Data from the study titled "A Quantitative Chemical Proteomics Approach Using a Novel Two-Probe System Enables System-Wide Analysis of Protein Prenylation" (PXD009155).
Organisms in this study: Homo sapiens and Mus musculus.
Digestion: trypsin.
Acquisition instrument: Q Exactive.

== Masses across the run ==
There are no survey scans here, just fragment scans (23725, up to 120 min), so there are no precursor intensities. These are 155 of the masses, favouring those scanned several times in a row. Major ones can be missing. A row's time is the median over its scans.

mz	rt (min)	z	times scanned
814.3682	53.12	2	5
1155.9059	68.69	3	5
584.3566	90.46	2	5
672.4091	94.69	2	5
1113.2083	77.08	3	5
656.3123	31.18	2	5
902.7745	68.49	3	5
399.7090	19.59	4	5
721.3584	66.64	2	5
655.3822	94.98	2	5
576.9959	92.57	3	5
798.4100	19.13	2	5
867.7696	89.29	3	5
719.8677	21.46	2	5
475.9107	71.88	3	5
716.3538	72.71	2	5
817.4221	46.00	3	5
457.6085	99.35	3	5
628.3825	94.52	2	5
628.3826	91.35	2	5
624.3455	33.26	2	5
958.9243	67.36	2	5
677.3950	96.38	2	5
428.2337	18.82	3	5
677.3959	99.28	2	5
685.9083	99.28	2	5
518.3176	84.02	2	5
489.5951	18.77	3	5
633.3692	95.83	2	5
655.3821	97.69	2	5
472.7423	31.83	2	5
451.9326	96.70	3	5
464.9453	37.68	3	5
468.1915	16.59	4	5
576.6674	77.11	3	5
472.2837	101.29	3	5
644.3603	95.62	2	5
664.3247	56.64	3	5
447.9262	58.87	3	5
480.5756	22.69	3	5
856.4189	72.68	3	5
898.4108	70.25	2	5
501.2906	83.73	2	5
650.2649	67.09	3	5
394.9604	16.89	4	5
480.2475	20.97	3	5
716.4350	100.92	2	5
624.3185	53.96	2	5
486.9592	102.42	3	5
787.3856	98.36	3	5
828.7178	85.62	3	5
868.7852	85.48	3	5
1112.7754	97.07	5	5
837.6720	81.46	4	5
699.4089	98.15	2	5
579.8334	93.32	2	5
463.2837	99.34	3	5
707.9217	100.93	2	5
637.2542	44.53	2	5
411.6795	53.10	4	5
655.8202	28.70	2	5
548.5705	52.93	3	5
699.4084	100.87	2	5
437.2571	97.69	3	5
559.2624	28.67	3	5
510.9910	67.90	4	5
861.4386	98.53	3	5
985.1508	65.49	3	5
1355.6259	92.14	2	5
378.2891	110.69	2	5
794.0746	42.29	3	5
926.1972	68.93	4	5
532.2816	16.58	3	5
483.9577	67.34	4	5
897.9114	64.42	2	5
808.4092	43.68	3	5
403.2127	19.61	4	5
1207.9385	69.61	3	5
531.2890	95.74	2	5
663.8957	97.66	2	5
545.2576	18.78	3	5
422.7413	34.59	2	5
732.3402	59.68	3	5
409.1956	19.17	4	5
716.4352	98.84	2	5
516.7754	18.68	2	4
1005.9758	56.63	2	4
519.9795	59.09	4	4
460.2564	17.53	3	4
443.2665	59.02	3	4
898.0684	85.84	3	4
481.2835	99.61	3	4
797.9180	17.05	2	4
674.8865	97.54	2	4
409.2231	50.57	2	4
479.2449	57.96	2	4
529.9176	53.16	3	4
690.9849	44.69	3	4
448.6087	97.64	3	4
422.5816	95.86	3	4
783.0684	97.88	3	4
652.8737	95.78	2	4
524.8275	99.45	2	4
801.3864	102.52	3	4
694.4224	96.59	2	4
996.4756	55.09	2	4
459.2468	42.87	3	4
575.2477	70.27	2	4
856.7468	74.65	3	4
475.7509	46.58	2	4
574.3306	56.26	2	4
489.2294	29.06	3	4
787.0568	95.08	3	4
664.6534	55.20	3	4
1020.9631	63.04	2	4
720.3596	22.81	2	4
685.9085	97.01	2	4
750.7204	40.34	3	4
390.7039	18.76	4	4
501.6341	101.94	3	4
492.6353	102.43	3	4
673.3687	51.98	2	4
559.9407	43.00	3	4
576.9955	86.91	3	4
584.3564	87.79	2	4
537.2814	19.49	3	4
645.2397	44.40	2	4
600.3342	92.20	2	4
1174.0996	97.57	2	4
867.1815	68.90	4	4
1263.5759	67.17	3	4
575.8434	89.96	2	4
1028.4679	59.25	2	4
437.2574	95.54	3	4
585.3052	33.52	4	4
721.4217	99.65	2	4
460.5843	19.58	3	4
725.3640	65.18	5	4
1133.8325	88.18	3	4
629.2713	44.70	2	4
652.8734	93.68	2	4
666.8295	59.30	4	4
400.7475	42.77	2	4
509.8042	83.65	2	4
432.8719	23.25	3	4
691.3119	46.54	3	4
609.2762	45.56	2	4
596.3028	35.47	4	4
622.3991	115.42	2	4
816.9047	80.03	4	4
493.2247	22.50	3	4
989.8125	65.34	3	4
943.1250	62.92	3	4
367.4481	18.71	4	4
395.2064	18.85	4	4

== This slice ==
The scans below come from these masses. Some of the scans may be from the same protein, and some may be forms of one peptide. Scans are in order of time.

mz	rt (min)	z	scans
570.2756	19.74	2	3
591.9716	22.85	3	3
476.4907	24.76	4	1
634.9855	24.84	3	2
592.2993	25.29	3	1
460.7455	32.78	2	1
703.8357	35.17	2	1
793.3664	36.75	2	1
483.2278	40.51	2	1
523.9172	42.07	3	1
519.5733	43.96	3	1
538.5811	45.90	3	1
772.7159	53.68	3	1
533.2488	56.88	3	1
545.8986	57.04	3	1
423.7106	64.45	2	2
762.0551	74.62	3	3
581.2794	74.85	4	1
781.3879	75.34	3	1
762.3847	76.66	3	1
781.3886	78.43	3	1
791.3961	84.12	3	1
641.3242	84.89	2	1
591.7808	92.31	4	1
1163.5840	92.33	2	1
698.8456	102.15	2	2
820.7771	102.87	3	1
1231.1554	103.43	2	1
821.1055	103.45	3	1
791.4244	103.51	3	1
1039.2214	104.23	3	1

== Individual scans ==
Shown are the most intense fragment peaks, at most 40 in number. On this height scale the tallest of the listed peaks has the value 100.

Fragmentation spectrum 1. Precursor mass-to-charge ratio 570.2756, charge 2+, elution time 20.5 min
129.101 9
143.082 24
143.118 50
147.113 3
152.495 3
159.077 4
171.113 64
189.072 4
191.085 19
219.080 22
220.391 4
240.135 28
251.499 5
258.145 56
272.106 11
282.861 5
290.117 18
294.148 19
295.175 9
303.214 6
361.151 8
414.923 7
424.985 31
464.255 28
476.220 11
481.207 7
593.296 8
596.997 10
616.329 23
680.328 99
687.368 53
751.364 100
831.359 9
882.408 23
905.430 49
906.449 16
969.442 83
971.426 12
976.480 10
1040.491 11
Assigned peaks:
m/z 147.113: y1 +K
m/z 294.148: y2 +M[Oxidation]
m/z 464.255: y3 +K[Acetyl]
m/z 593.296: y4 +E
m/z 680.328: y5 +S
m/z 751.364: y6 +A
m/z 882.408: y7 +M
m/z 969.442: y8 +S
m/z 171.113: b2 +VA
m/z 258.145: b3 +S
m/z 129.101: y1-H2O
m/z 616.329: y5-CH4SO
m/z 687.368: y6-CH4SO
m/z 476.220: y8-H2O²⁺
m/z 976.480: y9-CH4SO
m/z 240.135: b3-H2O
m/z 143.118: a2
m/z 159.077: AS internal
m/z 191.085: SM-CO internal
m/z 219.080: SM internal
m/z 272.106: ASM-H2O internal
m/z 290.117: ASM internal
m/z 361.151: ASMA internal
Match: VASMASEK[Acetyl]M[Oxidation]K
Est. probability: 0.90
Source protein: Ovalbumin (SERPINB14, P01012, Gallus gallus), a common contaminant

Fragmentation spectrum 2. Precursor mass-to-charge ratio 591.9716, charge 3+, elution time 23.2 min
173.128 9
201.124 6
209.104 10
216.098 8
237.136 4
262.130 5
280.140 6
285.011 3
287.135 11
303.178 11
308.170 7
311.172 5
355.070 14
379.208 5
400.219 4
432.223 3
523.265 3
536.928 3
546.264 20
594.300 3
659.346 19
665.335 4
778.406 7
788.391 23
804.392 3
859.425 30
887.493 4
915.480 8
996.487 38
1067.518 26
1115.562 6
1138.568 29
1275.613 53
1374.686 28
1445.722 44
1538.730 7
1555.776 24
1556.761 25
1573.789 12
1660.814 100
Assigned peaks:
m/z 303.178: y3 +AGR
m/z 432.223: y4 +E
m/z 546.264: y5 +N
m/z 659.346: y6 +I
m/z 788.391: y7 +E
m/z 859.425: y8 +A
m/z 996.487: y9 +H
m/z 1067.518: y10 +A
m/z 1138.568: y11 +A
m/z 1275.613: y12 +H
m/z 1374.686: y13 +V
m/z 1445.722: y14 +A
m/z 1573.789: y15 +Q
m/z 1660.814: y16 +S
m/z 201.124: b2 +IS
m/z 400.219: b4 +QA
m/z 915.480: b9
m/z 1115.562: b11 +AE
m/z 1555.776: y15-H2O
m/z 1556.761: y15-NH3
m/z 311.172: b3-H2O
m/z 173.128: a2
m/z 209.104: HA internal
m/z 216.098: SQ internal
m/z 237.136: VH internal
m/z 280.140: HAA internal
m/z 287.135: SQA internal
m/z 308.170: AVH internal
m/z 379.208: AVHA internal
Match: ISQAVHAAHAEINEAGR
Est. probability: 0.99
Source protein: Ovalbumin (SERPINB14, P01012, Gallus gallus), a common contaminant

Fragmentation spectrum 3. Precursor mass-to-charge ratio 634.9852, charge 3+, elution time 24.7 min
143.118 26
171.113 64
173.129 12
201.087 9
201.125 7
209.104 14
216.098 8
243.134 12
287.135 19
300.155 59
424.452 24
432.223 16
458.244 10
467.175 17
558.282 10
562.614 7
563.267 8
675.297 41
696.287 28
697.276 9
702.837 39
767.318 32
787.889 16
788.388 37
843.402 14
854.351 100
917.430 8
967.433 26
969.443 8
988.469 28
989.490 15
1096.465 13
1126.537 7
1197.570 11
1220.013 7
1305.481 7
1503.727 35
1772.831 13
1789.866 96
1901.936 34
Relative to scan 2, the neutral mass is about 129.04 Da heavier. The peaks in common include scan 2's b2. Shifted by that mass: that scan's y3 to 432.223 (y4 here), y5 to 675.297 (y6 here), y6 to 788.388 (y7 here), y7 to 917.430 (y8 here), y8 to 988.469 (y9 here).
Assigned peaks:
m/z 432.223: y4
m/z 675.297: y6 +NE
m/z 788.388: y7 +I
m/z 917.430: y8 +E
m/z 988.469: y9 +A
m/z 563.267: y10²⁺ +H
m/z 702.837: y13²⁺ +HAA
m/z 1503.727: y14 +V
m/z 787.889: y15²⁺ +A
m/z 1789.866: y17 +SQ
m/z 201.125: b2 +IS
m/z 458.244: b9²⁺
m/z 558.282: b11²⁺ +AE
m/z 287.135: y2-NH3
m/z 843.402: y16-NH3²⁺
m/z 1772.831: y17-NH3
m/z 173.129: a2
m/z 143.118: AV-CO internal
m/z 171.113: AV internal
m/z 201.087: AE internal
m/z 209.104: HA internal
m/z 216.098: SQ internal
m/z 243.134: EI internal
Match: ISQAVHAAHAEINEAGRE
Est. probability: 0.99
Source protein: Ovalbumin (SERPINB14, P01012, Gallus gallus), a common contaminant

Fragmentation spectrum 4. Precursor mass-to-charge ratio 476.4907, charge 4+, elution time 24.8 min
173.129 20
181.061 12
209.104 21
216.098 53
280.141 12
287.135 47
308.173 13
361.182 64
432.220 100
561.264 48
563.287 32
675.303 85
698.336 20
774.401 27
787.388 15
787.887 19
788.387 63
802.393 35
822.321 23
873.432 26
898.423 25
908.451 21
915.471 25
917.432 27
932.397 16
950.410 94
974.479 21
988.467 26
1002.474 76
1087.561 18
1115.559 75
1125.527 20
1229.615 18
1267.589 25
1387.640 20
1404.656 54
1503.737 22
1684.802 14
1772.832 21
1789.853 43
Same neutral mass as scan 3, at another charge and at about the same time. Shared peaks include that scan's y4, y6, y7, y8, y9, y14, y15²⁺ and y17.
Assigned peaks:
m/z 361.182: y3 +GRE
m/z 432.220: y4 +A
m/z 561.264: y5 +E
m/z 675.303: y6 +N
m/z 788.387: y7 +I
m/z 917.432: y8 +E
m/z 988.467: y9 +A
m/z 1125.527: y10 +H
m/z 1267.589: y12 +AA
m/z 1404.656: y13 +H
m/z 1503.737: y14 +V
m/z 787.887: y15²⁺ +A
m/z 1789.853: y17 +SQ
m/z 915.471: b9
m/z 1115.559: b11 +AE
m/z 287.135: y2-NH3
m/z 1387.640: y13-NH3
m/z 1684.802: y16-H2O
m/z 1772.832: y17-NH3
m/z 173.129: a2
m/z 1087.561: a11
m/z 209.104: HA internal
m/z 216.098: SQ internal
m/z 280.141: HAA internal
m/z 308.173: AVH internal
Match: ISQAVHAAHAEINEAGRE
Est. probability: 0.99
Source protein: Ovalbumin (SERPINB14, P01012, Gallus gallus), a common contaminant

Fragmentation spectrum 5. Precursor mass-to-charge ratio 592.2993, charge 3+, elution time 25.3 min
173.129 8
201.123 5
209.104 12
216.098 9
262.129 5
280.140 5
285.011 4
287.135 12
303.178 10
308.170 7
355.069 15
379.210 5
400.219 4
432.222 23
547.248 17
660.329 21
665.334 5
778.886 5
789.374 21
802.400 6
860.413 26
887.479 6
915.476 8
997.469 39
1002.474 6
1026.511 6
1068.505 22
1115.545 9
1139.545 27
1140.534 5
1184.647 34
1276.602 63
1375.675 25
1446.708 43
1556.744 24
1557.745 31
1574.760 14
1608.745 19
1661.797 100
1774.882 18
Compared with scan 2, this peptide measures about 0.98 Da heavier. The peaks in common include scan 2's b2, b4, b9, y3 and y4. Moved by the same mass: scan 2's y5 to 547.248, y6 to 660.329, y7 to 789.374, y8 to 860.413, y9 to 997.469.
Assigned peaks:
m/z 303.178: y3 +AGR
m/z 432.222: y4 +E
m/z 547.248: y5 +N[Deamidated]
m/z 660.329: y6 +I
m/z 789.374: y7 +E
m/z 860.413: y8 +A
m/z 997.469: y9 +H
m/z 1068.505: y10 +A
m/z 1139.545: y11 +A
m/z 1276.602: y12 +H
m/z 1375.675: y13 +V
m/z 1446.708: y14 +A
m/z 1574.760: y15 +Q
m/z 1661.797: y16 +S
m/z 201.123: b2 +IS
m/z 400.219: b4 +QA
m/z 915.476: b9
m/z 1556.744: y15-H2O
m/z 1557.745: y15-NH3
m/z 778.886: y15-H2O²⁺
m/z 173.129: a2
m/z 887.479: a9
m/z 1774.882: prec
m/z 209.104: HA internal
m/z 216.098: SQ internal
m/z 280.140: HAA internal
m/z 287.135: SQA internal
m/z 308.170: AVH internal
m/z 379.210: AVHA internal
Match: ISQAVHAAHAEIN[Deamidated]EAGR
Est. probability: 0.99
Source protein: Ovalbumin (SERPINB14, P01012, Gallus gallus), a common contaminant

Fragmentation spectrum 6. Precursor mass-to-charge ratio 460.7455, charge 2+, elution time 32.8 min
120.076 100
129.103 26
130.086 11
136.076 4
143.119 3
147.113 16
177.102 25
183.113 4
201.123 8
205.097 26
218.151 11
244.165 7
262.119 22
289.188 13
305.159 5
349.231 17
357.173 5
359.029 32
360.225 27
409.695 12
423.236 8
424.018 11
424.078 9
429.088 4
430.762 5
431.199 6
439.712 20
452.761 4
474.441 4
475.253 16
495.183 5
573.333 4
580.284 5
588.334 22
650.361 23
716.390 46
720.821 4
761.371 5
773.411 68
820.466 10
Assigned peaks:
m/z 147.113: y1 +K
m/z 218.151: y2 +A
m/z 289.188: y3 +A
m/z 360.225: y4 +A
m/z 475.253: y5 +D
m/z 588.334: y6 +L
m/z 716.390: y8 +GA
m/z 773.411: y9 +G
m/z 205.097: b2 +FG
m/z 262.119: b3 +G
m/z 129.103: y1-H2O
m/z 130.086: y1-NH3
m/z 201.123: y2-NH3
m/z 177.102: a2
Match: FGGALDAAAK
Est. probability: 0.99
Source protein: ATP-citrate synthase (ACLY, P53396)

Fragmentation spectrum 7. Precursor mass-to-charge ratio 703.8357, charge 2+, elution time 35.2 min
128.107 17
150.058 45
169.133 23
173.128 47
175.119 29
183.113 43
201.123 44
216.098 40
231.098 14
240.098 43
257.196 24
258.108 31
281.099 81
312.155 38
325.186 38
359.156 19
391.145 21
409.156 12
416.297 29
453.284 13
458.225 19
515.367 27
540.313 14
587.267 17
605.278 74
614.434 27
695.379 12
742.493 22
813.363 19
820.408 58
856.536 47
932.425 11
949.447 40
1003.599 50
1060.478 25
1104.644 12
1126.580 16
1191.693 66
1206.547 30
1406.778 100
Assigned peaks:
m/z 150.058: y1 +M
m/z 281.099: y2 +M
m/z 409.156: y3 +Q
m/z 605.278: y5 +PV
m/z 820.408: y7 +SK
m/z 949.447: y8 +E
m/z 1206.547: y10 +EQ
m/z 201.123: b2 +VT
m/z 458.225: b4 +EQ
m/z 587.267: b5 +E
m/z 1126.580: b10
m/z 391.145: y3-H2O
m/z 932.425: y8-NH3
m/z 1060.478: y9-NH3
m/z 183.113: b2-H2O
m/z 312.155: b3-H2O
m/z 173.128: a2
m/z 231.098: TE internal
m/z 240.098: EQ-H2O internal
m/z 258.108: EQ internal
m/z 325.186: PVQ internal
m/z 359.156: TEQ internal
m/z 453.284: KPVQ internal
Match: VTEQESKPVQMM
Est. probability: 0.99
Source protein: Ovalbumin (SERPINB14, P01012, Gallus gallus), a common contaminant

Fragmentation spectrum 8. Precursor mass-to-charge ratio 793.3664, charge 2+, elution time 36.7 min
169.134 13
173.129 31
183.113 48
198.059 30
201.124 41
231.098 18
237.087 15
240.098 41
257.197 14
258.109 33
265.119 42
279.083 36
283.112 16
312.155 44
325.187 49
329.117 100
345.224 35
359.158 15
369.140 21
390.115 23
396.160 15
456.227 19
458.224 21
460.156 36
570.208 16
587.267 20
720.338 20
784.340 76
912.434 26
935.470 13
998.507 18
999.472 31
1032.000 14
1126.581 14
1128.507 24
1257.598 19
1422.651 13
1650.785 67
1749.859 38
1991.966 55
Against scan 7, this peptide measures about 179.06 Da heavier. Recurring here: that scan's b2, b4, b5 and b10. Moved by the same mass: that scan's y1 to 329.117 (y2 here), y2 to 460.156 (y3 here), y5 to 784.340 (y6 here), y7 to 999.472 (y8 here), y8 to 1128.507 (y9 here).
Assigned peaks:
m/z 329.117: y2 +M[Oxidation]Y
m/z 460.156: y3 +M
m/z 784.340: y6 +PVQ
m/z 912.434: y7 +K
m/z 999.472: y8 +S
m/z 1128.507: y9 +E
m/z 201.124: b2 +VT
m/z 458.224: b4 +EQ
m/z 587.267: b5 +E
m/z 998.507: b9
m/z 1126.581: b10 +Q
m/z 265.119: y2-CH4SO
m/z 396.160: y3-CH4SO
m/z 570.208: y4-H2O
m/z 720.338: y6-CH4SO
m/z 935.470: y8-CH4SO
m/z 1422.651: y12-CH4SO
m/z 183.113: b2-H2O
m/z 312.155: b3-H2O
m/z 173.129: a2
m/z 231.098: TE internal
m/z 240.098: EQ-H2O internal
m/z 258.109: EQ internal
m/z 279.083: MM[Oxidation] internal
m/z 325.187: PVQ internal
m/z 359.158: TEQ internal
m/z 456.227: PVQM internal
Match: VTEQESKPVQMM[Oxidation]Y
Est. probability: 0.99
Source protein: Ovalbumin (SERPINB14, P01012, Gallus gallus), a common contaminant

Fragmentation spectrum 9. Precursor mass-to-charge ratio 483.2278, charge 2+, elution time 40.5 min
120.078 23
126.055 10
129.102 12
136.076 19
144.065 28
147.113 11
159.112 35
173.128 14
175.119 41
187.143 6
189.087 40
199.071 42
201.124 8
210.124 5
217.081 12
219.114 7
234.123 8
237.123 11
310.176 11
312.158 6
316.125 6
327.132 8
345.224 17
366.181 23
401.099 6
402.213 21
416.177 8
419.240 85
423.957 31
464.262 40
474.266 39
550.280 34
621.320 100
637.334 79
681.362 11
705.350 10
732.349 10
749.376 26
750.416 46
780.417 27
Assigned peaks:
m/z 175.119: y1 +R
m/z 419.240: y3 +PF
m/z 550.280: y4 +M
m/z 621.320: y5 +A
m/z 749.376: y6 +Q
m/z 217.081: b2 +DT
m/z 416.177: b4 +QA
m/z 402.213: y3-NH3
m/z 732.349: y6-NH3
m/z 199.071: b2-H2O
m/z 327.132: b3-H2O
m/z 189.087: a2
m/z 120.078: F immonium
Match: DTQAMPFR
Est. probability: 0.99
Source protein: Ovalbumin (SERPINB14, P01012, Gallus gallus), a common contaminant

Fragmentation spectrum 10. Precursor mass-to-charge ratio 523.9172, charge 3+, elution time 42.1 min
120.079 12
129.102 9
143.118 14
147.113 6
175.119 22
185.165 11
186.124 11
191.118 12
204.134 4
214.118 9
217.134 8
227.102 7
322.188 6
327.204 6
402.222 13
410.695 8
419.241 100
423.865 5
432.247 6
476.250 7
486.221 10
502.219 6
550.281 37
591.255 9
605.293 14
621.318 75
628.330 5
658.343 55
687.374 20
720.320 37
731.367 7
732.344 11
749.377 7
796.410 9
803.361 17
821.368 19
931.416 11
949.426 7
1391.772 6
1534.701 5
Assigned peaks: -
Match: no peptide assigned

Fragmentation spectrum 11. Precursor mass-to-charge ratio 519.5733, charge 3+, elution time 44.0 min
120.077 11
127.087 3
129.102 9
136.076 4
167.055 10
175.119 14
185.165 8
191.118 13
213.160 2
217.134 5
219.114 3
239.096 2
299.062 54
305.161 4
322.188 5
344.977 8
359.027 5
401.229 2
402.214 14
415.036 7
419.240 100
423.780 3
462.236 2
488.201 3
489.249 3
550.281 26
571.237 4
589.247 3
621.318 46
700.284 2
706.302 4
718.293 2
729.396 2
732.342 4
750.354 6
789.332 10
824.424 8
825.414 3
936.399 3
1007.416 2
Against scan 9, this peptide measures about 591.26 Da heavier. Shared peaks include that scan's y1, y3, y4 and y5. Shifted by that mass: that scan's b4 to 1007.416 (b9 here).
Assigned peaks:
m/z 175.119: y1 +R
m/z 322.188: y2 +F
m/z 419.240: y3 +P
m/z 550.281: y4 +M
m/z 621.318: y5 +A
m/z 750.354: y6 +Q[Deamidated]
m/z 219.114: b2 +AF
m/z 462.236: b4 +KD
m/z 706.302: b6 +ED
m/z 936.399: b8 +TQ[Deamidated]
m/z 1007.416: b9 +A
m/z 305.161: y2-NH3
m/z 401.229: y3-H2O
m/z 402.214: y3-NH3
m/z 789.332: b7-H2O
m/z 191.118: a2
m/z 488.201: KDED internal
Match: AFKDEDTQ[Deamidated]AMPFR
Est. probability: 0.99
Source protein: Ovalbumin (SERPINB14, P01012, Gallus gallus), a common contaminant

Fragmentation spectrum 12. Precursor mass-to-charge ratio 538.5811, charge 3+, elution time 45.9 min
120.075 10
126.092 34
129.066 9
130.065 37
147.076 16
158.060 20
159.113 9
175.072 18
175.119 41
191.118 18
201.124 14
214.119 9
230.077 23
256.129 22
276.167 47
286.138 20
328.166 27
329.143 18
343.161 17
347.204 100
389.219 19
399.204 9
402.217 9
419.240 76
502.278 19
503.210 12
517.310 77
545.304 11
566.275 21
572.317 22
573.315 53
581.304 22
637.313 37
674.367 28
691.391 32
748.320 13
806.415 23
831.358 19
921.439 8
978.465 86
Assigned peaks:
m/z 175.119: y1 +R
m/z 419.240: y3 +PF
m/z 566.275: y4 +M[Oxidation]
m/z 637.313: y5 +A
m/z 389.219: b3 +AFK[Acetyl]
m/z 748.320: b6 +DED
m/z 402.217: y3-NH3
m/z 502.278: y4-CH4SO
m/z 573.315: y5-CH4SO
m/z 831.358: b7-H2O
m/z 191.118: a2
m/z 126.092: K(ac)-NH3 immonium
Match: AFK[Acetyl]DEDTQAM[Oxidation]PFR
Est. probability: 0.70
Also possible: [Acetyl]-AFKDEDTQAM[Oxidation]PFR (0.10)
Localization is not certain.
Source protein: Ovalbumin (SERPINB14, P01012, Gallus gallus), a common contaminant

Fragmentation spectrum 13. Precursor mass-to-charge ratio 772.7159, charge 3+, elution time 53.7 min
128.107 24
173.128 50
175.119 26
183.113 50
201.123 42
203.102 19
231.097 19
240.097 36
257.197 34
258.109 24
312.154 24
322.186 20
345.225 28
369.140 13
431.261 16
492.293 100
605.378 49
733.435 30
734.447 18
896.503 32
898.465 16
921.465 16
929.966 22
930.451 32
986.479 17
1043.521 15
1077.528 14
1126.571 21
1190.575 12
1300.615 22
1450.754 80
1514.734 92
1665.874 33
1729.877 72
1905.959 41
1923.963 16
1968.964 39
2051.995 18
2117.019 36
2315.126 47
Against scan 8, this peptide measures about 730.41 Da heavier. Recurring here: that scan's b2 and b10. Shifted by that mass: scan 8's y3 to 1190.575 (y9 here), y6 to 1514.734 (y12 here), y8 to 1729.877 (y14 here).
Assigned peaks:
m/z 175.119: y1 +R
m/z 322.186: y2 +F
m/z 492.293: y4 +GL
m/z 605.378: y5 +I
m/z 733.435: y6 +Q
m/z 896.503: y7 +Y
m/z 1043.521: y8 +M[Oxidation]
m/z 1190.575: y9 +M[Oxidation]
m/z 1514.734: y12 +PVQ
m/z 1729.877: y14 +SK
m/z 929.966: y15²⁺ +E
m/z 201.123: b2 +VT
m/z 1126.571: b10
m/z 1450.754: y12-CH4SO
m/z 1665.874: y14-CH4SO
m/z 1968.964: y16-H2O
m/z 183.113: b2-H2O
m/z 312.154: b3-H2O
m/z 173.128: a2
m/z 203.102: TE-CO internal
m/z 231.097: TE internal
m/z 240.097: EQ-H2O internal
m/z 258.109: EQ internal
Match: VTEQESKPVQM[Oxidation]M[Oxidation]YQIGLFR
Est. probability: 0.99
Source protein: Ovalbumin (SERPINB14, P01012, Gallus gallus), a common contaminant

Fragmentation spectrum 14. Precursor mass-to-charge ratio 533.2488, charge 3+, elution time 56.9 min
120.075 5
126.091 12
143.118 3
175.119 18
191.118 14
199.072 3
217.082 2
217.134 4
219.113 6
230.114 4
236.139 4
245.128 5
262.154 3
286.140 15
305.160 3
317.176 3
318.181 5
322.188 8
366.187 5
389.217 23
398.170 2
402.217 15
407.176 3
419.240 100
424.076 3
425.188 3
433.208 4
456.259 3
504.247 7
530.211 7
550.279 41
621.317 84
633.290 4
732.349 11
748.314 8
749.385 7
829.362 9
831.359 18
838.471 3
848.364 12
Relative to scan 11, the neutral mass is about 41.03 Da heavier. Shared peaks include that scan's b2, y1, y2, y3, y4 and y5.
Assigned peaks:
m/z 175.119: y1 +R
m/z 322.188: y2 +F
m/z 419.240: y3 +P
m/z 550.279: y4 +M
m/z 621.317: y5 +A
m/z 749.385: y6 +Q
m/z 219.113: b2 +AF
m/z 389.217: b3 +K[Acetyl]
m/z 504.247: b4 +D
m/z 633.290: b5 +E
m/z 748.314: b6 +D
m/z 425.188: b7²⁺ +T
m/z 305.160: y2-NH3
m/z 402.217: y3-NH3
m/z 732.349: y6-NH3
m/z 831.359: b7-H2O
m/z 191.118: a2
m/z 199.072: DT-H2O internal
m/z 217.082: DT internal
m/z 217.134: PF-CO internal
m/z 230.114: TQ internal
m/z 245.128: PF internal
m/z 286.140: K[Acetyl]D internal
m/z 318.181: FK[Acetyl] internal
m/z 433.208: FK[Acetyl]D internal
m/z 530.211: K[Acetyl]DED internal
m/z 126.091: K(ac)-NH3 immonium
m/z 143.118: K(ac) immonium
Match: AFK[Acetyl]DEDTQAMPFR
Est. probability: 0.85
Source protein: Ovalbumin (SERPINB14, P01012, Gallus gallus), a common contaminant

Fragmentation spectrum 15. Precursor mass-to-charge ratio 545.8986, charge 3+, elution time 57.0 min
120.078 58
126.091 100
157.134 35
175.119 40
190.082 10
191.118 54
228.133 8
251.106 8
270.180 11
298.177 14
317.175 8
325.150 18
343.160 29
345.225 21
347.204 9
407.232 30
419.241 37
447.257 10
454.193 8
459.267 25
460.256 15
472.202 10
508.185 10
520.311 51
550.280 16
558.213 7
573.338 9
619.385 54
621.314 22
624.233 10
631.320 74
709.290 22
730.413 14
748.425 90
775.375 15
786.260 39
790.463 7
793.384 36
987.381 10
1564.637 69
Compared with scan 14, the neutral mass is about 37.95 Da heavier. The peaks in common include that scan's y1, y3, y4 and y5.
Assigned peaks:
m/z 175.119: y1 +R
m/z 419.241: y3 +PF
m/z 550.280: y4 +M
m/z 621.314: y5 +A
m/z 709.290: y11²⁺
m/z 1564.637: y12 +F
m/z 347.204: b3 +AFK
m/z 508.185: b8²⁺
m/z 191.118: a2
m/z 120.078: F immonium
Match: AFKDEDT[Phospho]QAMPFR
Est. probability: 0.90
Source protein: Ovalbumin (SERPINB14, P01012, Gallus gallus), a common contaminant

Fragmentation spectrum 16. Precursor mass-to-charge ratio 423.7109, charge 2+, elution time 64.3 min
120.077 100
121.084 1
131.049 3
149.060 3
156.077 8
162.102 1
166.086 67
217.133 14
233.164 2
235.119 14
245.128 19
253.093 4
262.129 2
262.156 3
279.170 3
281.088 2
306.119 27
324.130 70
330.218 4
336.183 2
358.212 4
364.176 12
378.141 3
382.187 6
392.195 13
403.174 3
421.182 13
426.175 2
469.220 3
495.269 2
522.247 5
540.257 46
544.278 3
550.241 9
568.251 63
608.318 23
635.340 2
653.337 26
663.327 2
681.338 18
Assigned peaks:
m/z 166.086: y1 +F
m/z 279.170: y2 +L
m/z 324.130: b3 +ADH
m/z 421.182: b4 +P
m/z 568.251: b5 +F
m/z 681.338: b6 +L
m/z 306.119: b3-H2O
m/z 403.174: b4-H2O
m/z 550.241: b5-H2O
m/z 663.327: b6-H2O
m/z 540.257: a5
m/z 653.337: a6
m/z 217.133: PF-CO internal
m/z 235.119: HP internal
m/z 245.128: PF internal
m/z 253.093: DH internal
m/z 358.212: PFL internal
m/z 382.187: HPF internal
m/z 495.269: HPFL internal
Match: ADHPFLF
Est. probability: 0.95
Source protein: Ovalbumin (SERPINB14, P01012, Gallus gallus) (or a close relative), a common contaminant

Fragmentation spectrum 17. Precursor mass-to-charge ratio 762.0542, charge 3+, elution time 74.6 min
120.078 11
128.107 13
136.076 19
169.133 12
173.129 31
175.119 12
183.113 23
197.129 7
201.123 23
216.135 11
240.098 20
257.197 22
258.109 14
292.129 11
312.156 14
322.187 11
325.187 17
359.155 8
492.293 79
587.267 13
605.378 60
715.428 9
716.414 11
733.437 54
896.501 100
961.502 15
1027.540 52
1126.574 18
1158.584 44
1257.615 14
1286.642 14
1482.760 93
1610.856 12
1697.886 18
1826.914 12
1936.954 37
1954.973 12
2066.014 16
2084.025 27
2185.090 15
Against scan 13, the neutral mass is about 31.99 Da lighter. Recurring here: scan 13's b2, b10, y1, y2, y4, y5, y6 and y7. Moved by the same mass: scan 13's y9 to 1158.584, y12 to 1482.760, y14 to 1697.886.
Assigned peaks:
m/z 175.119: y1 +R
m/z 322.187: y2 +F
m/z 492.293: y4 +GL
m/z 605.378: y5 +I
m/z 733.437: y6 +Q
m/z 896.501: y7 +Y
m/z 1027.540: y8 +M
m/z 1158.584: y9 +M
m/z 1286.642: y10 +Q
m/z 1482.760: y12 +PV
m/z 1610.856: y13 +K
m/z 1697.886: y14 +S
m/z 1826.914: y15 +E
m/z 1954.973: y16 +Q
m/z 2084.025: y17 +E
m/z 2185.090: y18 +T
m/z 201.123: b2 +VT
m/z 587.267: b5 +EQE
m/z 1126.574: b10
m/z 1257.615: b11 +M
m/z 716.414: y6-NH3
m/z 2066.014: y17-H2O
m/z 183.113: b2-H2O
m/z 312.156: b3-H2O
m/z 173.129: a2
m/z 169.133: PV-CO internal
m/z 197.129: PV internal
m/z 216.135: SK internal
m/z 240.098: EQ-H2O internal
m/z 258.109: EQ internal
m/z 292.129: YQ internal
m/z 325.187: PVQ internal
m/z 359.155: TEQ internal
m/z 136.076: Y immonium
Match: VTEQESKPVQMMYQIGLFR
Est. probability: 0.99
Source protein: Ovalbumin (SERPINB14, P01012, Gallus gallus), a common contaminant

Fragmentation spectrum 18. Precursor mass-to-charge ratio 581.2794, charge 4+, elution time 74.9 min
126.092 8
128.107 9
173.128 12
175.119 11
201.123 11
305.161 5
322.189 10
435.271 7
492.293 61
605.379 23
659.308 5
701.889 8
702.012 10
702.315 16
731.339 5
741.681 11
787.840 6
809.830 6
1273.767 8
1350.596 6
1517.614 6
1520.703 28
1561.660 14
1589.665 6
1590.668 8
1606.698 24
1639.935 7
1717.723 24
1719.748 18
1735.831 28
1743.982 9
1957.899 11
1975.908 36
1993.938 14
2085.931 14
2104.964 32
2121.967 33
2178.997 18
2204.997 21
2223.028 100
Assigned peaks: -
Match: no confident match

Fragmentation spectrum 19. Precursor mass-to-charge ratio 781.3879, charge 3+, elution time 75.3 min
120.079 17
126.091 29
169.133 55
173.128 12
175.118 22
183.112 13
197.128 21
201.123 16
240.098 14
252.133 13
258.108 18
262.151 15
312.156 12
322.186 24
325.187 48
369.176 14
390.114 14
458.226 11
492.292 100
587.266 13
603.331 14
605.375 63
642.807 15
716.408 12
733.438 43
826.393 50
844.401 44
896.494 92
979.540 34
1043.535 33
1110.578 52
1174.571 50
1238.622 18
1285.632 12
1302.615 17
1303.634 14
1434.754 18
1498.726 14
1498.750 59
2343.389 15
Compared with scan 13, the neutral mass is about 26.02 Da heavier. Recurring here: that scan's b2, y1, y2, y4, y5, y6, y7 and y8.
Assigned peaks:
m/z 175.118: y1 +R
m/z 322.186: y2 +F
m/z 492.292: y4 +GL
m/z 605.375: y5 +I
m/z 733.438: y6 +Q
m/z 896.494: y7 +Y
m/z 1043.535: y8 +M[Oxidation]
m/z 1174.571: y9 +M
m/z 1498.750: y12 +PVQ
m/z 201.123: b2 +VT
m/z 458.226: b4 +EQ
m/z 587.266: b5 +E
m/z 844.401: b7 +SK[Acetyl]
m/z 716.408: y6-NH3
m/z 1110.578: y9-CH4SO
m/z 1434.754: y12-CH4SO
m/z 183.112: b2-H2O
m/z 312.156: b3-H2O
m/z 826.393: b7-H2O
m/z 173.128: a2
m/z 169.133: PV-CO internal
m/z 197.128: PV internal
m/z 240.098: EQ-H2O internal
m/z 258.108: EQ internal
m/z 325.187: PVQ internal
m/z 120.079: F immonium
m/z 126.091: K(ac)-NH3 immonium
Match: VTEQESK[Acetyl]PVQMM[Oxidation]YQIGLFR
Est. probability: 0.90
Source protein: Ovalbumin (SERPINB14, P01012, Gallus gallus), a common contaminant

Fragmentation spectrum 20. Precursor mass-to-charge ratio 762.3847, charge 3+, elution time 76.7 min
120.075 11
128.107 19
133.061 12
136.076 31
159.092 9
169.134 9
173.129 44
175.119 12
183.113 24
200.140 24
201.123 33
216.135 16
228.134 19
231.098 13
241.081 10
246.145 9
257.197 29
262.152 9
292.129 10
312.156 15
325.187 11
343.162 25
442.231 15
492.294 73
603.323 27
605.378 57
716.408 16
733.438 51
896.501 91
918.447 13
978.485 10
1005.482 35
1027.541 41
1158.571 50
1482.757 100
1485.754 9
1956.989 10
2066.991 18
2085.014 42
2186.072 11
Assigned peaks:
m/z 175.119: y1 +R
m/z 492.294: y4 +GLF
m/z 605.378: y5 +I
m/z 733.438: y6 +Q
m/z 896.501: y7 +Y
m/z 1027.541: y8 +M
m/z 1158.571: y9 +M
m/z 1482.757: y12 +PVQ
m/z 201.123: b2 +VT
m/z 716.408: y6-NH3
m/z 2066.991: y17-NH3
m/z 183.113: b2-H2O
m/z 312.156: b3-H2O
m/z 173.129: a2
m/z 200.140: VQ-CO internal
m/z 216.135: SK internal
m/z 228.134: VQ internal
m/z 231.098: TE internal
m/z 292.129: YQ internal
m/z 325.187: PVQ internal
m/z 442.231: ESKP internal
m/z 136.076: Y immonium
Match: VTEQESKPVQMMYQIGLFR as its M+1 isotope
Est. probability: 0.50
Also possible: VTEQ[Deamidated]ESKPVQMMYQIGLFR (0.35)
The extra dalton could be deamidation or an isotope peak.
Source protein: Ovalbumin (SERPINB14, P01012, Gallus gallus), a common contaminant

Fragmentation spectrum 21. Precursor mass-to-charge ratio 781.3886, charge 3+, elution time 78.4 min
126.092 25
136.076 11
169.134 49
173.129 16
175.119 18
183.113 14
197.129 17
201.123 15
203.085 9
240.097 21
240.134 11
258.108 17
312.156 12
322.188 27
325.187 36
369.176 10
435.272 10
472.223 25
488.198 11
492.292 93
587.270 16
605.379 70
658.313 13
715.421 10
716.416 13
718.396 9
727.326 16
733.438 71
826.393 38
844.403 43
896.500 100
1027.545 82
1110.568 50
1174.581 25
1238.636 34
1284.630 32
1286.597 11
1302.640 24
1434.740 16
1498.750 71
The same precursor as scan 19, but 3 min later. A modification may sit on another residue here, which would move the fragments between the two sites. The peaks in common include that scan's y1, y2, y4, y5, y6, y7, y9 and y12.
Assigned peaks:
m/z 175.119: y1 +R
m/z 322.188: y2 +F
m/z 435.272: y3 +L
m/z 492.292: y4 +G
m/z 605.379: y5 +I
m/z 733.438: y6 +Q
m/z 896.500: y7 +Y
m/z 1027.545: y8 +M
m/z 1174.581: y9 +M[Oxidation]
m/z 1302.640: y10 +Q
m/z 1498.750: y12 +PV
m/z 201.123: b2 +VT
m/z 587.270: b5 +EQE
m/z 844.403: b7 +SK[Acetyl]
m/z 658.313: b11²⁺
m/z 716.416: y6-NH3
m/z 1238.636: y10-CH4SO
m/z 183.113: b2-H2O
m/z 312.156: b3-H2O
m/z 826.393: b7-H2O
m/z 173.129: a2
m/z 169.134: PV-CO internal
m/z 197.129: PV internal
m/z 240.097: EQ-H2O internal
m/z 258.108: EQ internal
m/z 325.187: PVQ internal
m/z 472.223: PVQM[Oxidation] internal
m/z 488.198: TEQE internal
m/z 126.092: K(ac)-NH3 immonium
m/z 136.076: Y immonium
Match: VTEQESK[Acetyl]PVQM[Oxidation]MYQIGLFR
Est. probability: 0.90
Source protein: Ovalbumin (SERPINB14, P01012, Gallus gallus), a common contaminant

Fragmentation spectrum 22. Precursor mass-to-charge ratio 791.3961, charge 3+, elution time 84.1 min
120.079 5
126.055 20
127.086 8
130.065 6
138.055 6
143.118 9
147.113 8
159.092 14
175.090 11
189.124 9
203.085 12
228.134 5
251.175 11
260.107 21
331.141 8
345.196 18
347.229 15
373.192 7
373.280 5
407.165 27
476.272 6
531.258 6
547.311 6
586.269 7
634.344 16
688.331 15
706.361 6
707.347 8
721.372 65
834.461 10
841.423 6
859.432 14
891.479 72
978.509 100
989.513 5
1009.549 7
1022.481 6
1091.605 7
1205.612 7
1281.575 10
Assigned peaks:
m/z 147.113: y1 +K
m/z 347.229: y3 +SL
m/z 476.272: y4 +E
m/z 547.311: y5 +A
m/z 634.344: y6 +S
m/z 721.372: y7 +S
m/z 834.461: y8 +I
m/z 891.479: y9 +G
m/z 978.509: y10 +S
m/z 1091.605: y11 +L
m/z 203.085: b2 +AM
m/z 260.107: b3 +G
m/z 373.192: b4 +I
m/z 688.331: b7 +TDV
m/z 1281.575: b13
m/z 175.090: a2
m/z 345.196: a4
m/z 228.134: NL internal
m/z 120.079: F immonium
Match: AMGITDVFSSSANLSGISSAESLK
Est. probability: 0.99
Source protein: Ovalbumin (SERPINB14, P01012, Gallus gallus), a common contaminant

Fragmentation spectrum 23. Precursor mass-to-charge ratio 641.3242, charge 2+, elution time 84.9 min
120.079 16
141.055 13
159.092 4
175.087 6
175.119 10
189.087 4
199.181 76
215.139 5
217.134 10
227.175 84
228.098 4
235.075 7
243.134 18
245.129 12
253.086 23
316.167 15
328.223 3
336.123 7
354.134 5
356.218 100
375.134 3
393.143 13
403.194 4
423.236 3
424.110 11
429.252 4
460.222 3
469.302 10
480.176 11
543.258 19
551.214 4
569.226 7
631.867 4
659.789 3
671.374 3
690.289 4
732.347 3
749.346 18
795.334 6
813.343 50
Assigned peaks:
m/z 253.086: y2 +M[Oxidation]S
m/z 354.134: y3 +T
m/z 569.226: y6 +ASG
m/z 813.343: y8 +PF
m/z 227.175: b2 +IL
m/z 356.218: b3 +E
m/z 469.302: b4 +L
m/z 189.087: y2-CH4SO
m/z 235.075: y2-H2O
m/z 336.123: y3-H2O
m/z 393.143: y4-H2O
m/z 480.176: y5-H2O
m/z 551.214: y6-H2O
m/z 749.346: y8-CH4SO
m/z 795.334: y8-H2O
m/z 199.181: a2
m/z 328.223: a3
m/z 215.139: LE-CO internal
m/z 217.134: PF-CO internal
m/z 243.134: LE internal
m/z 245.129: PF internal
m/z 316.167: PFA internal
m/z 429.252: LPFA internal
m/z 460.222: PFASG internal
m/z 120.079: F immonium
Match: ILELPFASGTM[Oxidation]S
Est. probability: 0.99
Source protein: Ovalbumin (SERPINB14, P01012, Gallus gallus), a common contaminant

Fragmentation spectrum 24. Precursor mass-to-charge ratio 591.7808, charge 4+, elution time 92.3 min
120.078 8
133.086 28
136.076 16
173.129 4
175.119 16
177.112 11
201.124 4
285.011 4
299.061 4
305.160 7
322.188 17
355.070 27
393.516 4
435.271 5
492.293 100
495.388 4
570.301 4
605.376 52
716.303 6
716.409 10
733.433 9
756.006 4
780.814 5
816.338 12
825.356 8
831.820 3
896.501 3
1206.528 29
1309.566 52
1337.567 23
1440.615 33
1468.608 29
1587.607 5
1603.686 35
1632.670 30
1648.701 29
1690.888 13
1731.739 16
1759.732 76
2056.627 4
Against scan 17, this peptide measures about 79.95 Da heavier. Recurring here: scan 17's b2, y1, y2, y4, y5, y6 and y7. Shifted by that mass: that scan's b10 to 1206.528, b11 to 1337.567.
Assigned peaks:
m/z 175.119: y1 +R
m/z 322.188: y2 +F
m/z 435.271: y3 +L
m/z 492.293: y4 +G
m/z 605.376: y5 +I
m/z 733.433: y6 +Q
m/z 896.501: y7 +Y
m/z 201.124: b2 +VT
m/z 1206.528: b10
m/z 1337.567: b11 +M
m/z 1468.608: b12 +M
m/z 816.338: b13²⁺ +Y
m/z 1759.732: b14 +Q
m/z 305.160: y2-NH3
m/z 716.409: y6-NH3
m/z 173.129: a2
m/z 1440.615: a12
m/z 1731.739: a14
m/z 120.078: F immonium
m/z 136.076: Y immonium
Match: VTEQES[Phospho]KPVQMMYQIGLFR
Est. probability: 0.75
Source protein: Ovalbumin (SERPINB14, P01012, Gallus gallus), a common contaminant, if the peptide is right

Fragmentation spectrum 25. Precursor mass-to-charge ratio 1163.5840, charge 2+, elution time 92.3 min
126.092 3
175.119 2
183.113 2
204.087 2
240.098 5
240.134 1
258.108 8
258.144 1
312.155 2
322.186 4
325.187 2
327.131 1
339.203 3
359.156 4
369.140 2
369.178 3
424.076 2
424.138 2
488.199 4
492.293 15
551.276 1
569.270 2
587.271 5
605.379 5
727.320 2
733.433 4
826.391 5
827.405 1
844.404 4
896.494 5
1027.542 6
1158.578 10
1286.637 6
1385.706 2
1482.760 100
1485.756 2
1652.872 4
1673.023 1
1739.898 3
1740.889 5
Compared with scan 19, this peptide measures about 15.99 Da lighter. The peaks in common include that scan's b5, b7, y1, y2, y4, y5, y6 and y7. Shifted by that mass: scan 19's y8 to 1027.542, y9 to 1158.578, y12 to 1482.760.
Assigned peaks:
m/z 175.119: y1 +R
m/z 322.186: y2 +F
m/z 492.293: y4 +GL
m/z 605.379: y5 +I
m/z 733.433: y6 +Q
m/z 896.494: y7 +Y
m/z 1027.542: y8 +M
m/z 1158.578: y9 +M
m/z 1286.637: y10 +Q
m/z 1385.706: y11 +V
m/z 1482.760: y12 +P
m/z 1652.872: y13 +K[Acetyl]
m/z 1739.898: y14 +S
m/z 587.271: b5
m/z 844.404: b7 +SK[Acetyl]
m/z 183.113: b2-H2O
m/z 312.155: b3-H2O
m/z 826.391: b7-H2O
m/z 240.098: EQ-H2O internal
m/z 240.134: SK[Acetyl]-H2O internal
m/z 258.108: EQ internal
m/z 258.144: SK[Acetyl] internal
m/z 325.187: PVQ internal
m/z 359.156: TEQ internal
m/z 488.199: TEQE internal
m/z 126.092: K(ac)-NH3 immonium
m/z 1740.889: y14 isotope
Match: VTEQESK[Acetyl]PVQMMYQIGLFR
Est. probability: 0.90
Source protein: Ovalbumin (SERPINB14, P01012, Gallus gallus), a common contaminant

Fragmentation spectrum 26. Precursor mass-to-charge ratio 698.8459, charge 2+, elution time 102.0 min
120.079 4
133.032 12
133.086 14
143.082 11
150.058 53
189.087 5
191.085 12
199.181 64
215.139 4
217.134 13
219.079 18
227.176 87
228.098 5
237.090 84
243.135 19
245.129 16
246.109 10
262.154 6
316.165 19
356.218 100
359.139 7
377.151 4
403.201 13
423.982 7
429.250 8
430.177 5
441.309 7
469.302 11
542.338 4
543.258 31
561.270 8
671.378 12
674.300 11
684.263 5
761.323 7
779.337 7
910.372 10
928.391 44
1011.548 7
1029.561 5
Compared with scan 23, the neutral mass is about 115.04 Da heavier. Recurring here: scan 23's b2, b3 and b4. Shifted by that mass: scan 23's y6 to 684.263 (y7 here), y8 to 928.391 (y9 here).
Assigned peaks:
m/z 150.058: y1 +M
m/z 237.090: y2 +S
m/z 684.263: y7
m/z 928.391: y9 +PF
m/z 227.176: b2 +IL
m/z 356.218: b3 +E
m/z 469.302: b4 +L
m/z 1029.561: b10
m/z 219.079: y2-H2O
m/z 910.372: y9-H2O
m/z 1011.548: b10-H2O
m/z 199.181: a2
m/z 441.309: a4
m/z 215.139: LE-CO internal
m/z 217.134: PF-CO internal
m/z 228.098: SGT-H2O internal
m/z 243.135: LE internal
m/z 245.129: PF internal
m/z 246.109: SGT internal
m/z 316.165: PFA internal
m/z 377.151: SGTM internal
m/z 403.201: PFAS internal
m/z 429.250: LPFA internal
m/z 561.270: PFASGT internal
m/z 120.079: F immonium
Match: ILELPFASGTMSM
Est. probability: 0.99
Source protein: Ovalbumin (SERPINB14, P01012, Gallus gallus), a common contaminant

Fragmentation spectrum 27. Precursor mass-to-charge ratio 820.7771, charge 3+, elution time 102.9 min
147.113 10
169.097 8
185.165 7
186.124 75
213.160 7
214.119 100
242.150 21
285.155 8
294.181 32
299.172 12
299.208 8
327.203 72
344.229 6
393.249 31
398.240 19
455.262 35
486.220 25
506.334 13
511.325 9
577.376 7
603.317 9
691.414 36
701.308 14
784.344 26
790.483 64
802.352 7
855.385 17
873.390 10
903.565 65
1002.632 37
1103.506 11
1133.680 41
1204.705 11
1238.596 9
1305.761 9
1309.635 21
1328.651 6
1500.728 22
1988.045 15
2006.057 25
Assigned peaks:
m/z 147.113: y1 +K
m/z 294.181: y2 +F
m/z 393.249: y3 +V
m/z 506.334: y4 +I
m/z 577.376: y5 +A
m/z 691.414: y6 +N
m/z 790.483: y7 +V
m/z 903.565: y8 +L
m/z 1002.632: y9 +V
m/z 1133.680: y10 +M
m/z 1204.705: y11 +A
m/z 1305.761: y12 +T
m/z 2006.057: y19
m/z 214.119: b2 +NV
m/z 327.203: b3 +L
m/z 455.262: b4 +Q
m/z 1988.045: y19-H2O
m/z 1238.596: b12-H2O
m/z 1309.635: b13-H2O
m/z 186.124: a2
m/z 299.208: a3
m/z 185.165: VL-CO internal
m/z 213.160: VL internal
m/z 242.150: LQ internal
m/z 285.155: VNA internal
m/z 299.172: NAI internal
m/z 398.240: LVNA internal
m/z 486.220: PSSVD internal
Match: NVLQPSSVDSQTAMVLVNAIVFK
Est. probability: 0.99
Source protein: Ovalbumin (SERPINB14, P01012, Gallus gallus), a common contaminant

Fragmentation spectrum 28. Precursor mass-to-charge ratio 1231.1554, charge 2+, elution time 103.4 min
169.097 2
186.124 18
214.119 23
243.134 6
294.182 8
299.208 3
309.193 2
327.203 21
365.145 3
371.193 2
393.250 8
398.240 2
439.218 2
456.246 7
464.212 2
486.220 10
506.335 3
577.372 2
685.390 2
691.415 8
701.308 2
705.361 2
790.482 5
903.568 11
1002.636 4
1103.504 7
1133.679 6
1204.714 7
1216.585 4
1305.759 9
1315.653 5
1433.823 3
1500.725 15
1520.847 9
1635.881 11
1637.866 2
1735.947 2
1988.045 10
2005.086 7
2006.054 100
Against scan 27, this peptide measures about 0.99 Da heavier. The peaks in common include that scan's y6, y7, y8, y9, y10, y11, y12 and y19. Shifted by that mass: scan 27's b4 to 456.246.
Assigned peaks:
m/z 294.182: y2 +FK
m/z 393.250: y3 +V
m/z 506.335: y4 +I
m/z 577.372: y5 +A
m/z 691.415: y6 +N
m/z 790.482: y7 +V
m/z 903.568: y8 +L
m/z 1002.636: y9 +V
m/z 1133.679: y10 +M
m/z 1204.714: y11 +A
m/z 1305.759: y12 +T
m/z 1433.823: y13 +Q
m/z 1520.847: y14 +S
m/z 1635.881: y15 +D
m/z 2006.054: y19
m/z 214.119: b2 +NV
m/z 327.203: b3 +L
m/z 456.246: b4 +Q[Deamidated]
m/z 1988.045: y19-H2O
m/z 309.193: b3-H2O
m/z 439.218: b4-NH3
m/z 186.124: a2
m/z 299.208: a3
m/z 243.134: LQ[Deamidated] internal
m/z 371.193: PSSV internal
m/z 398.240: LVNA internal
m/z 486.220: PSSVD internal
Match: NVLQ[Deamidated]PSSVDSQTAMVLVNAIVFK
Est. probability: 0.99
Source protein: Ovalbumin (SERPINB14, P01012, Gallus gallus), a common contaminant

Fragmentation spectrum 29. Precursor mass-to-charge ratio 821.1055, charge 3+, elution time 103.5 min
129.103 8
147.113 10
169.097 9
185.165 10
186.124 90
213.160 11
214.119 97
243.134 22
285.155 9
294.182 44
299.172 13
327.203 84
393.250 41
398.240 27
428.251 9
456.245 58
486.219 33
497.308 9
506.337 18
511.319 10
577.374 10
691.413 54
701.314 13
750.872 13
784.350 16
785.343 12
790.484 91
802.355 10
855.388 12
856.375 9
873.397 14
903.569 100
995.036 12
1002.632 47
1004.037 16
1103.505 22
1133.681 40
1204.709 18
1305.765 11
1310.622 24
The same neutral mass as scan 28, in a different charge state and at about the same time. Shared peaks include that scan's y5, y6, y7, y8, y9, y10, y11 and y12.
Assigned peaks:
m/z 147.113: y1 +K
m/z 294.182: y2 +F
m/z 393.250: y3 +V
m/z 506.337: y4 +I
m/z 577.374: y5 +A
m/z 691.413: y6 +N
m/z 790.484: y7 +V
m/z 903.569: y8 +L
m/z 1002.632: y9 +V
m/z 1133.681: y10 +M
m/z 1204.709: y11 +A
m/z 1305.765: y12 +T
m/z 214.119: b2 +NV
m/z 327.203: b3 +L
m/z 456.245: b4 +Q[Deamidated]
m/z 129.103: y1-H2O
m/z 1310.622: b13-H2O
m/z 186.124: a2
m/z 428.251: a4
m/z 185.165: VL-CO internal
m/z 213.160: VL internal
m/z 243.134: LQ[Deamidated] internal
m/z 285.155: VNA internal
m/z 299.172: NAI internal
m/z 398.240: LVNA internal
m/z 486.219: PSSVD internal
Match: NVLQ[Deamidated]PSSVDSQTAMVLVNAIVFK
Est. probability: 0.90
Also possible: NVLQPSSVDSQ[Deamidated]TAMVLVNAIVFK (0.05)
Localization is not certain.
Source protein: Ovalbumin (SERPINB14, P01012, Gallus gallus), a common contaminant

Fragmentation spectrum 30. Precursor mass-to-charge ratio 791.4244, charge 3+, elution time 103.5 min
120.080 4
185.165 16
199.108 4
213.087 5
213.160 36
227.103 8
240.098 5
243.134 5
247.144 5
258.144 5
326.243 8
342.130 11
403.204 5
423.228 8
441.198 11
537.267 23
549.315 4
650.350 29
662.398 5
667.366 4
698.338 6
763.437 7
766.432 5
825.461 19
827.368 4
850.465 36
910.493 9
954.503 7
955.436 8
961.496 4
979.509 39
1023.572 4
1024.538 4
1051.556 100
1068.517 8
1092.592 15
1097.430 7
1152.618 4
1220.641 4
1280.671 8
Assigned peaks:
m/z 423.228: y3 +FEK
m/z 537.267: y4 +N
m/z 650.350: y5 +I
m/z 763.437: y6 +I
m/z 850.465: y7 +S
m/z 979.509: y8 +E
m/z 1092.592: y9 +L
m/z 1220.641: y10 +Q
m/z 213.160: b2 +VL
m/z 326.243: b3 +L
m/z 667.366: b6 +PDE
m/z 766.432: b7 +V
m/z 910.493: b9 +SG
m/z 1023.572: b10 +L
m/z 1152.618: b11 +E
m/z 1280.671: b12 +Q
m/z 258.144: y2-H2O
m/z 961.496: y8-H2O
m/z 185.165: a2
m/z 213.087: PD internal
m/z 243.134: LE internal
m/z 342.130: PDE internal
m/z 441.198: PDEV internal
m/z 120.080: F immonium
Match: VLLPDEVSGLEQLESIINFEK
Est. probability: 0.99
Source protein: Ovalbumin (SERPINB14, P01012, Gallus gallus), a common contaminant

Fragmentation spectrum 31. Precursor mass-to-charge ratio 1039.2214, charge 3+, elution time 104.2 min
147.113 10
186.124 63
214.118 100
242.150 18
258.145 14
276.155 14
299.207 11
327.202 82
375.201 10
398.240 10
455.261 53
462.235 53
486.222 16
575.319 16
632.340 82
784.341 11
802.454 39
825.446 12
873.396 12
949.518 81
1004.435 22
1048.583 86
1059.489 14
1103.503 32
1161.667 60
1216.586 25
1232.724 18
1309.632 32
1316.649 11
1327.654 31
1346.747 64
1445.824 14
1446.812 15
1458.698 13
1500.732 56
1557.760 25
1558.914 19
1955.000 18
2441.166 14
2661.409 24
Against scan 27, this peptide measures about 655.33 Da heavier. Recurring here: that scan's b2, b3, b4 and y1. Moved by the same mass: that scan's y2 to 949.518 (y7 here), y3 to 1048.583 (y8 here), y4 to 1161.667 (y9 here), y6 to 1346.747 (y11 here), y7 to 1445.824 (y12 here).
Assigned peaks:
m/z 147.113: y1 +K
m/z 276.155: y2 +E
m/z 462.235: y3 +W
m/z 575.319: y4 +L
m/z 632.340: y5 +G
m/z 802.454: y6 +K[Acetyl]
m/z 949.518: y7 +F
m/z 1048.583: y8 +V
m/z 1161.667: y9 +I
m/z 1346.747: y11 +NA
m/z 1445.824: y12 +V
m/z 1558.914: y13 +L
m/z 2661.409: y24
m/z 214.118: b2 +NV
m/z 327.202: b3 +L
m/z 455.261: b4 +Q
m/z 825.446: b8
m/z 1327.654: b13
m/z 1458.698: b14 +M
m/z 1557.760: b15 +V
m/z 1955.000: b19
m/z 258.145: y2-H2O
m/z 1309.632: b13-H2O
m/z 186.124: a2
m/z 299.207: a3
m/z 242.150: LQ internal
m/z 375.201: FK[Acetyl]G internal
m/z 398.240: LVNA internal
m/z 486.222: PSSVD internal
Match: NVLQPSSVDSQTAMVLVNAIVFK[Acetyl]GLWEK
Est. probability: 0.90
Source protein: Ovalbumin (SERPINB14, P01012, Gallus gallus), a common contaminant

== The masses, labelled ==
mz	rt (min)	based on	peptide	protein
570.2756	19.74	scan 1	VASMASEK[Acetyl]M[Oxidation]K	SERPINB14 of Gallus gallus, a contaminant
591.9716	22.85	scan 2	ISQAVHAAHAEINEAGR	SERPINB14 of Gallus gallus, a contaminant
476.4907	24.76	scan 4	ISQAVHAAHAEINEAGRE	SERPINB14 of Gallus gallus, a contaminant
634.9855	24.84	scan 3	ISQAVHAAHAEINEAGRE	SERPINB14 of Gallus gallus, a contaminant
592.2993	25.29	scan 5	ISQAVHAAHAEIN[Deamidated]EAGR	SERPINB14 of Gallus gallus, a contaminant
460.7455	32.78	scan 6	FGGALDAAAK	ACLY
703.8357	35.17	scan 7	VTEQESKPVQMM	SERPINB14 of Gallus gallus, a contaminant
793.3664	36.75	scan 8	VTEQESKPVQMM[Oxidation]Y	SERPINB14 of Gallus gallus, a contaminant
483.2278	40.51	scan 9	DTQAMPFR	SERPINB14 of Gallus gallus, a contaminant
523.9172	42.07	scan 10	unassigned	-
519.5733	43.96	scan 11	AFKDEDTQ[Deamidated]AMPFR	SERPINB14 of Gallus gallus, a contaminant
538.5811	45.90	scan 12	AFK[Acetyl]DEDTQAM[Oxidation]PFR (site uncertain)	SERPINB14 of Gallus gallus, a contaminant
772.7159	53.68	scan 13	VTEQESKPVQM[Oxidation]M[Oxidation]YQIGLFR	SERPINB14 of Gallus gallus, a contaminant
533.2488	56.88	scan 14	AFK[Acetyl]DEDTQAMPFR	SERPINB14 of Gallus gallus, a contaminant
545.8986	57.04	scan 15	AFKDEDT[Phospho]QAMPFR	SERPINB14 of Gallus gallus, a contaminant
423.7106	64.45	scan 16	ADHPFLF	SERPINB14 of Gallus gallus (or a close relative), a contaminant
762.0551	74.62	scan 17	VTEQESKPVQMMYQIGLFR	SERPINB14 of Gallus gallus, a contaminant
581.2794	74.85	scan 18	unassigned	-
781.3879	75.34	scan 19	VTEQESK[Acetyl]PVQMM[Oxidation]YQIGLFR	SERPINB14 of Gallus gallus, a contaminant
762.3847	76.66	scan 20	VTEQESKPVQMMYQIGLFR as its M+1 isotope (uncertain)	SERPINB14 of Gallus gallus, a contaminant
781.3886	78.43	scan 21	VTEQESK[Acetyl]PVQM[Oxidation]MYQIGLFR	SERPINB14 of Gallus gallus, a contaminant
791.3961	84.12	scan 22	AMGITDVFSSSANLSGISSAESLK	SERPINB14 of Gallus gallus, a contaminant
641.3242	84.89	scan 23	ILELPFASGTM[Oxidation]S	SERPINB14 of Gallus gallus, a contaminant
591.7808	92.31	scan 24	VTEQES[Phospho]KPVQMMYQIGLFR (uncertain)	SERPINB14 of Gallus gallus, a contaminant, if the peptide is right
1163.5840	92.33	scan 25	VTEQESK[Acetyl]PVQMMYQIGLFR	SERPINB14 of Gallus gallus, a contaminant
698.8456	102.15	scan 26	ILELPFASGTMSM	SERPINB14 of Gallus gallus, a contaminant
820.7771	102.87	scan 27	NVLQPSSVDSQTAMVLVNAIVFK	SERPINB14 of Gallus gallus, a contaminant
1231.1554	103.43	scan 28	NVLQ[Deamidated]PSSVDSQTAMVLVNAIVFK	SERPINB14 of Gallus gallus, a contaminant
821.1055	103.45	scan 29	NVLQ[Deamidated]PSSVDSQTAMVLVNAIVFK (site uncertain)	SERPINB14 of Gallus gallus, a contaminant
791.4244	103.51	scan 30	VLLPDEVSGLEQLESIINFEK	SERPINB14 of Gallus gallus, a contaminant
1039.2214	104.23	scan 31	NVLQPSSVDSQTAMVLVNAIVFK[Acetyl]GLWEK	SERPINB14 of Gallus gallus, a contaminant

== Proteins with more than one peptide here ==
- Scans 1, 2, 3, 4, 5, 7, 8, 9, 11, 12, 13, 14, 15, 16, 17, 19, 20, 21, 22, 23, 25, 26, 27, 28, 29, 30 and 31: 15 peptides of Ovalbumin (SERPINB14, P01012, Gallus gallus), a common contaminant. These scans cover residues 160-242, 244-264, 300-341 and 361-367 of its 386 residues. 1 of the peptides could also come from a close relative. Scan 24 may belong here too.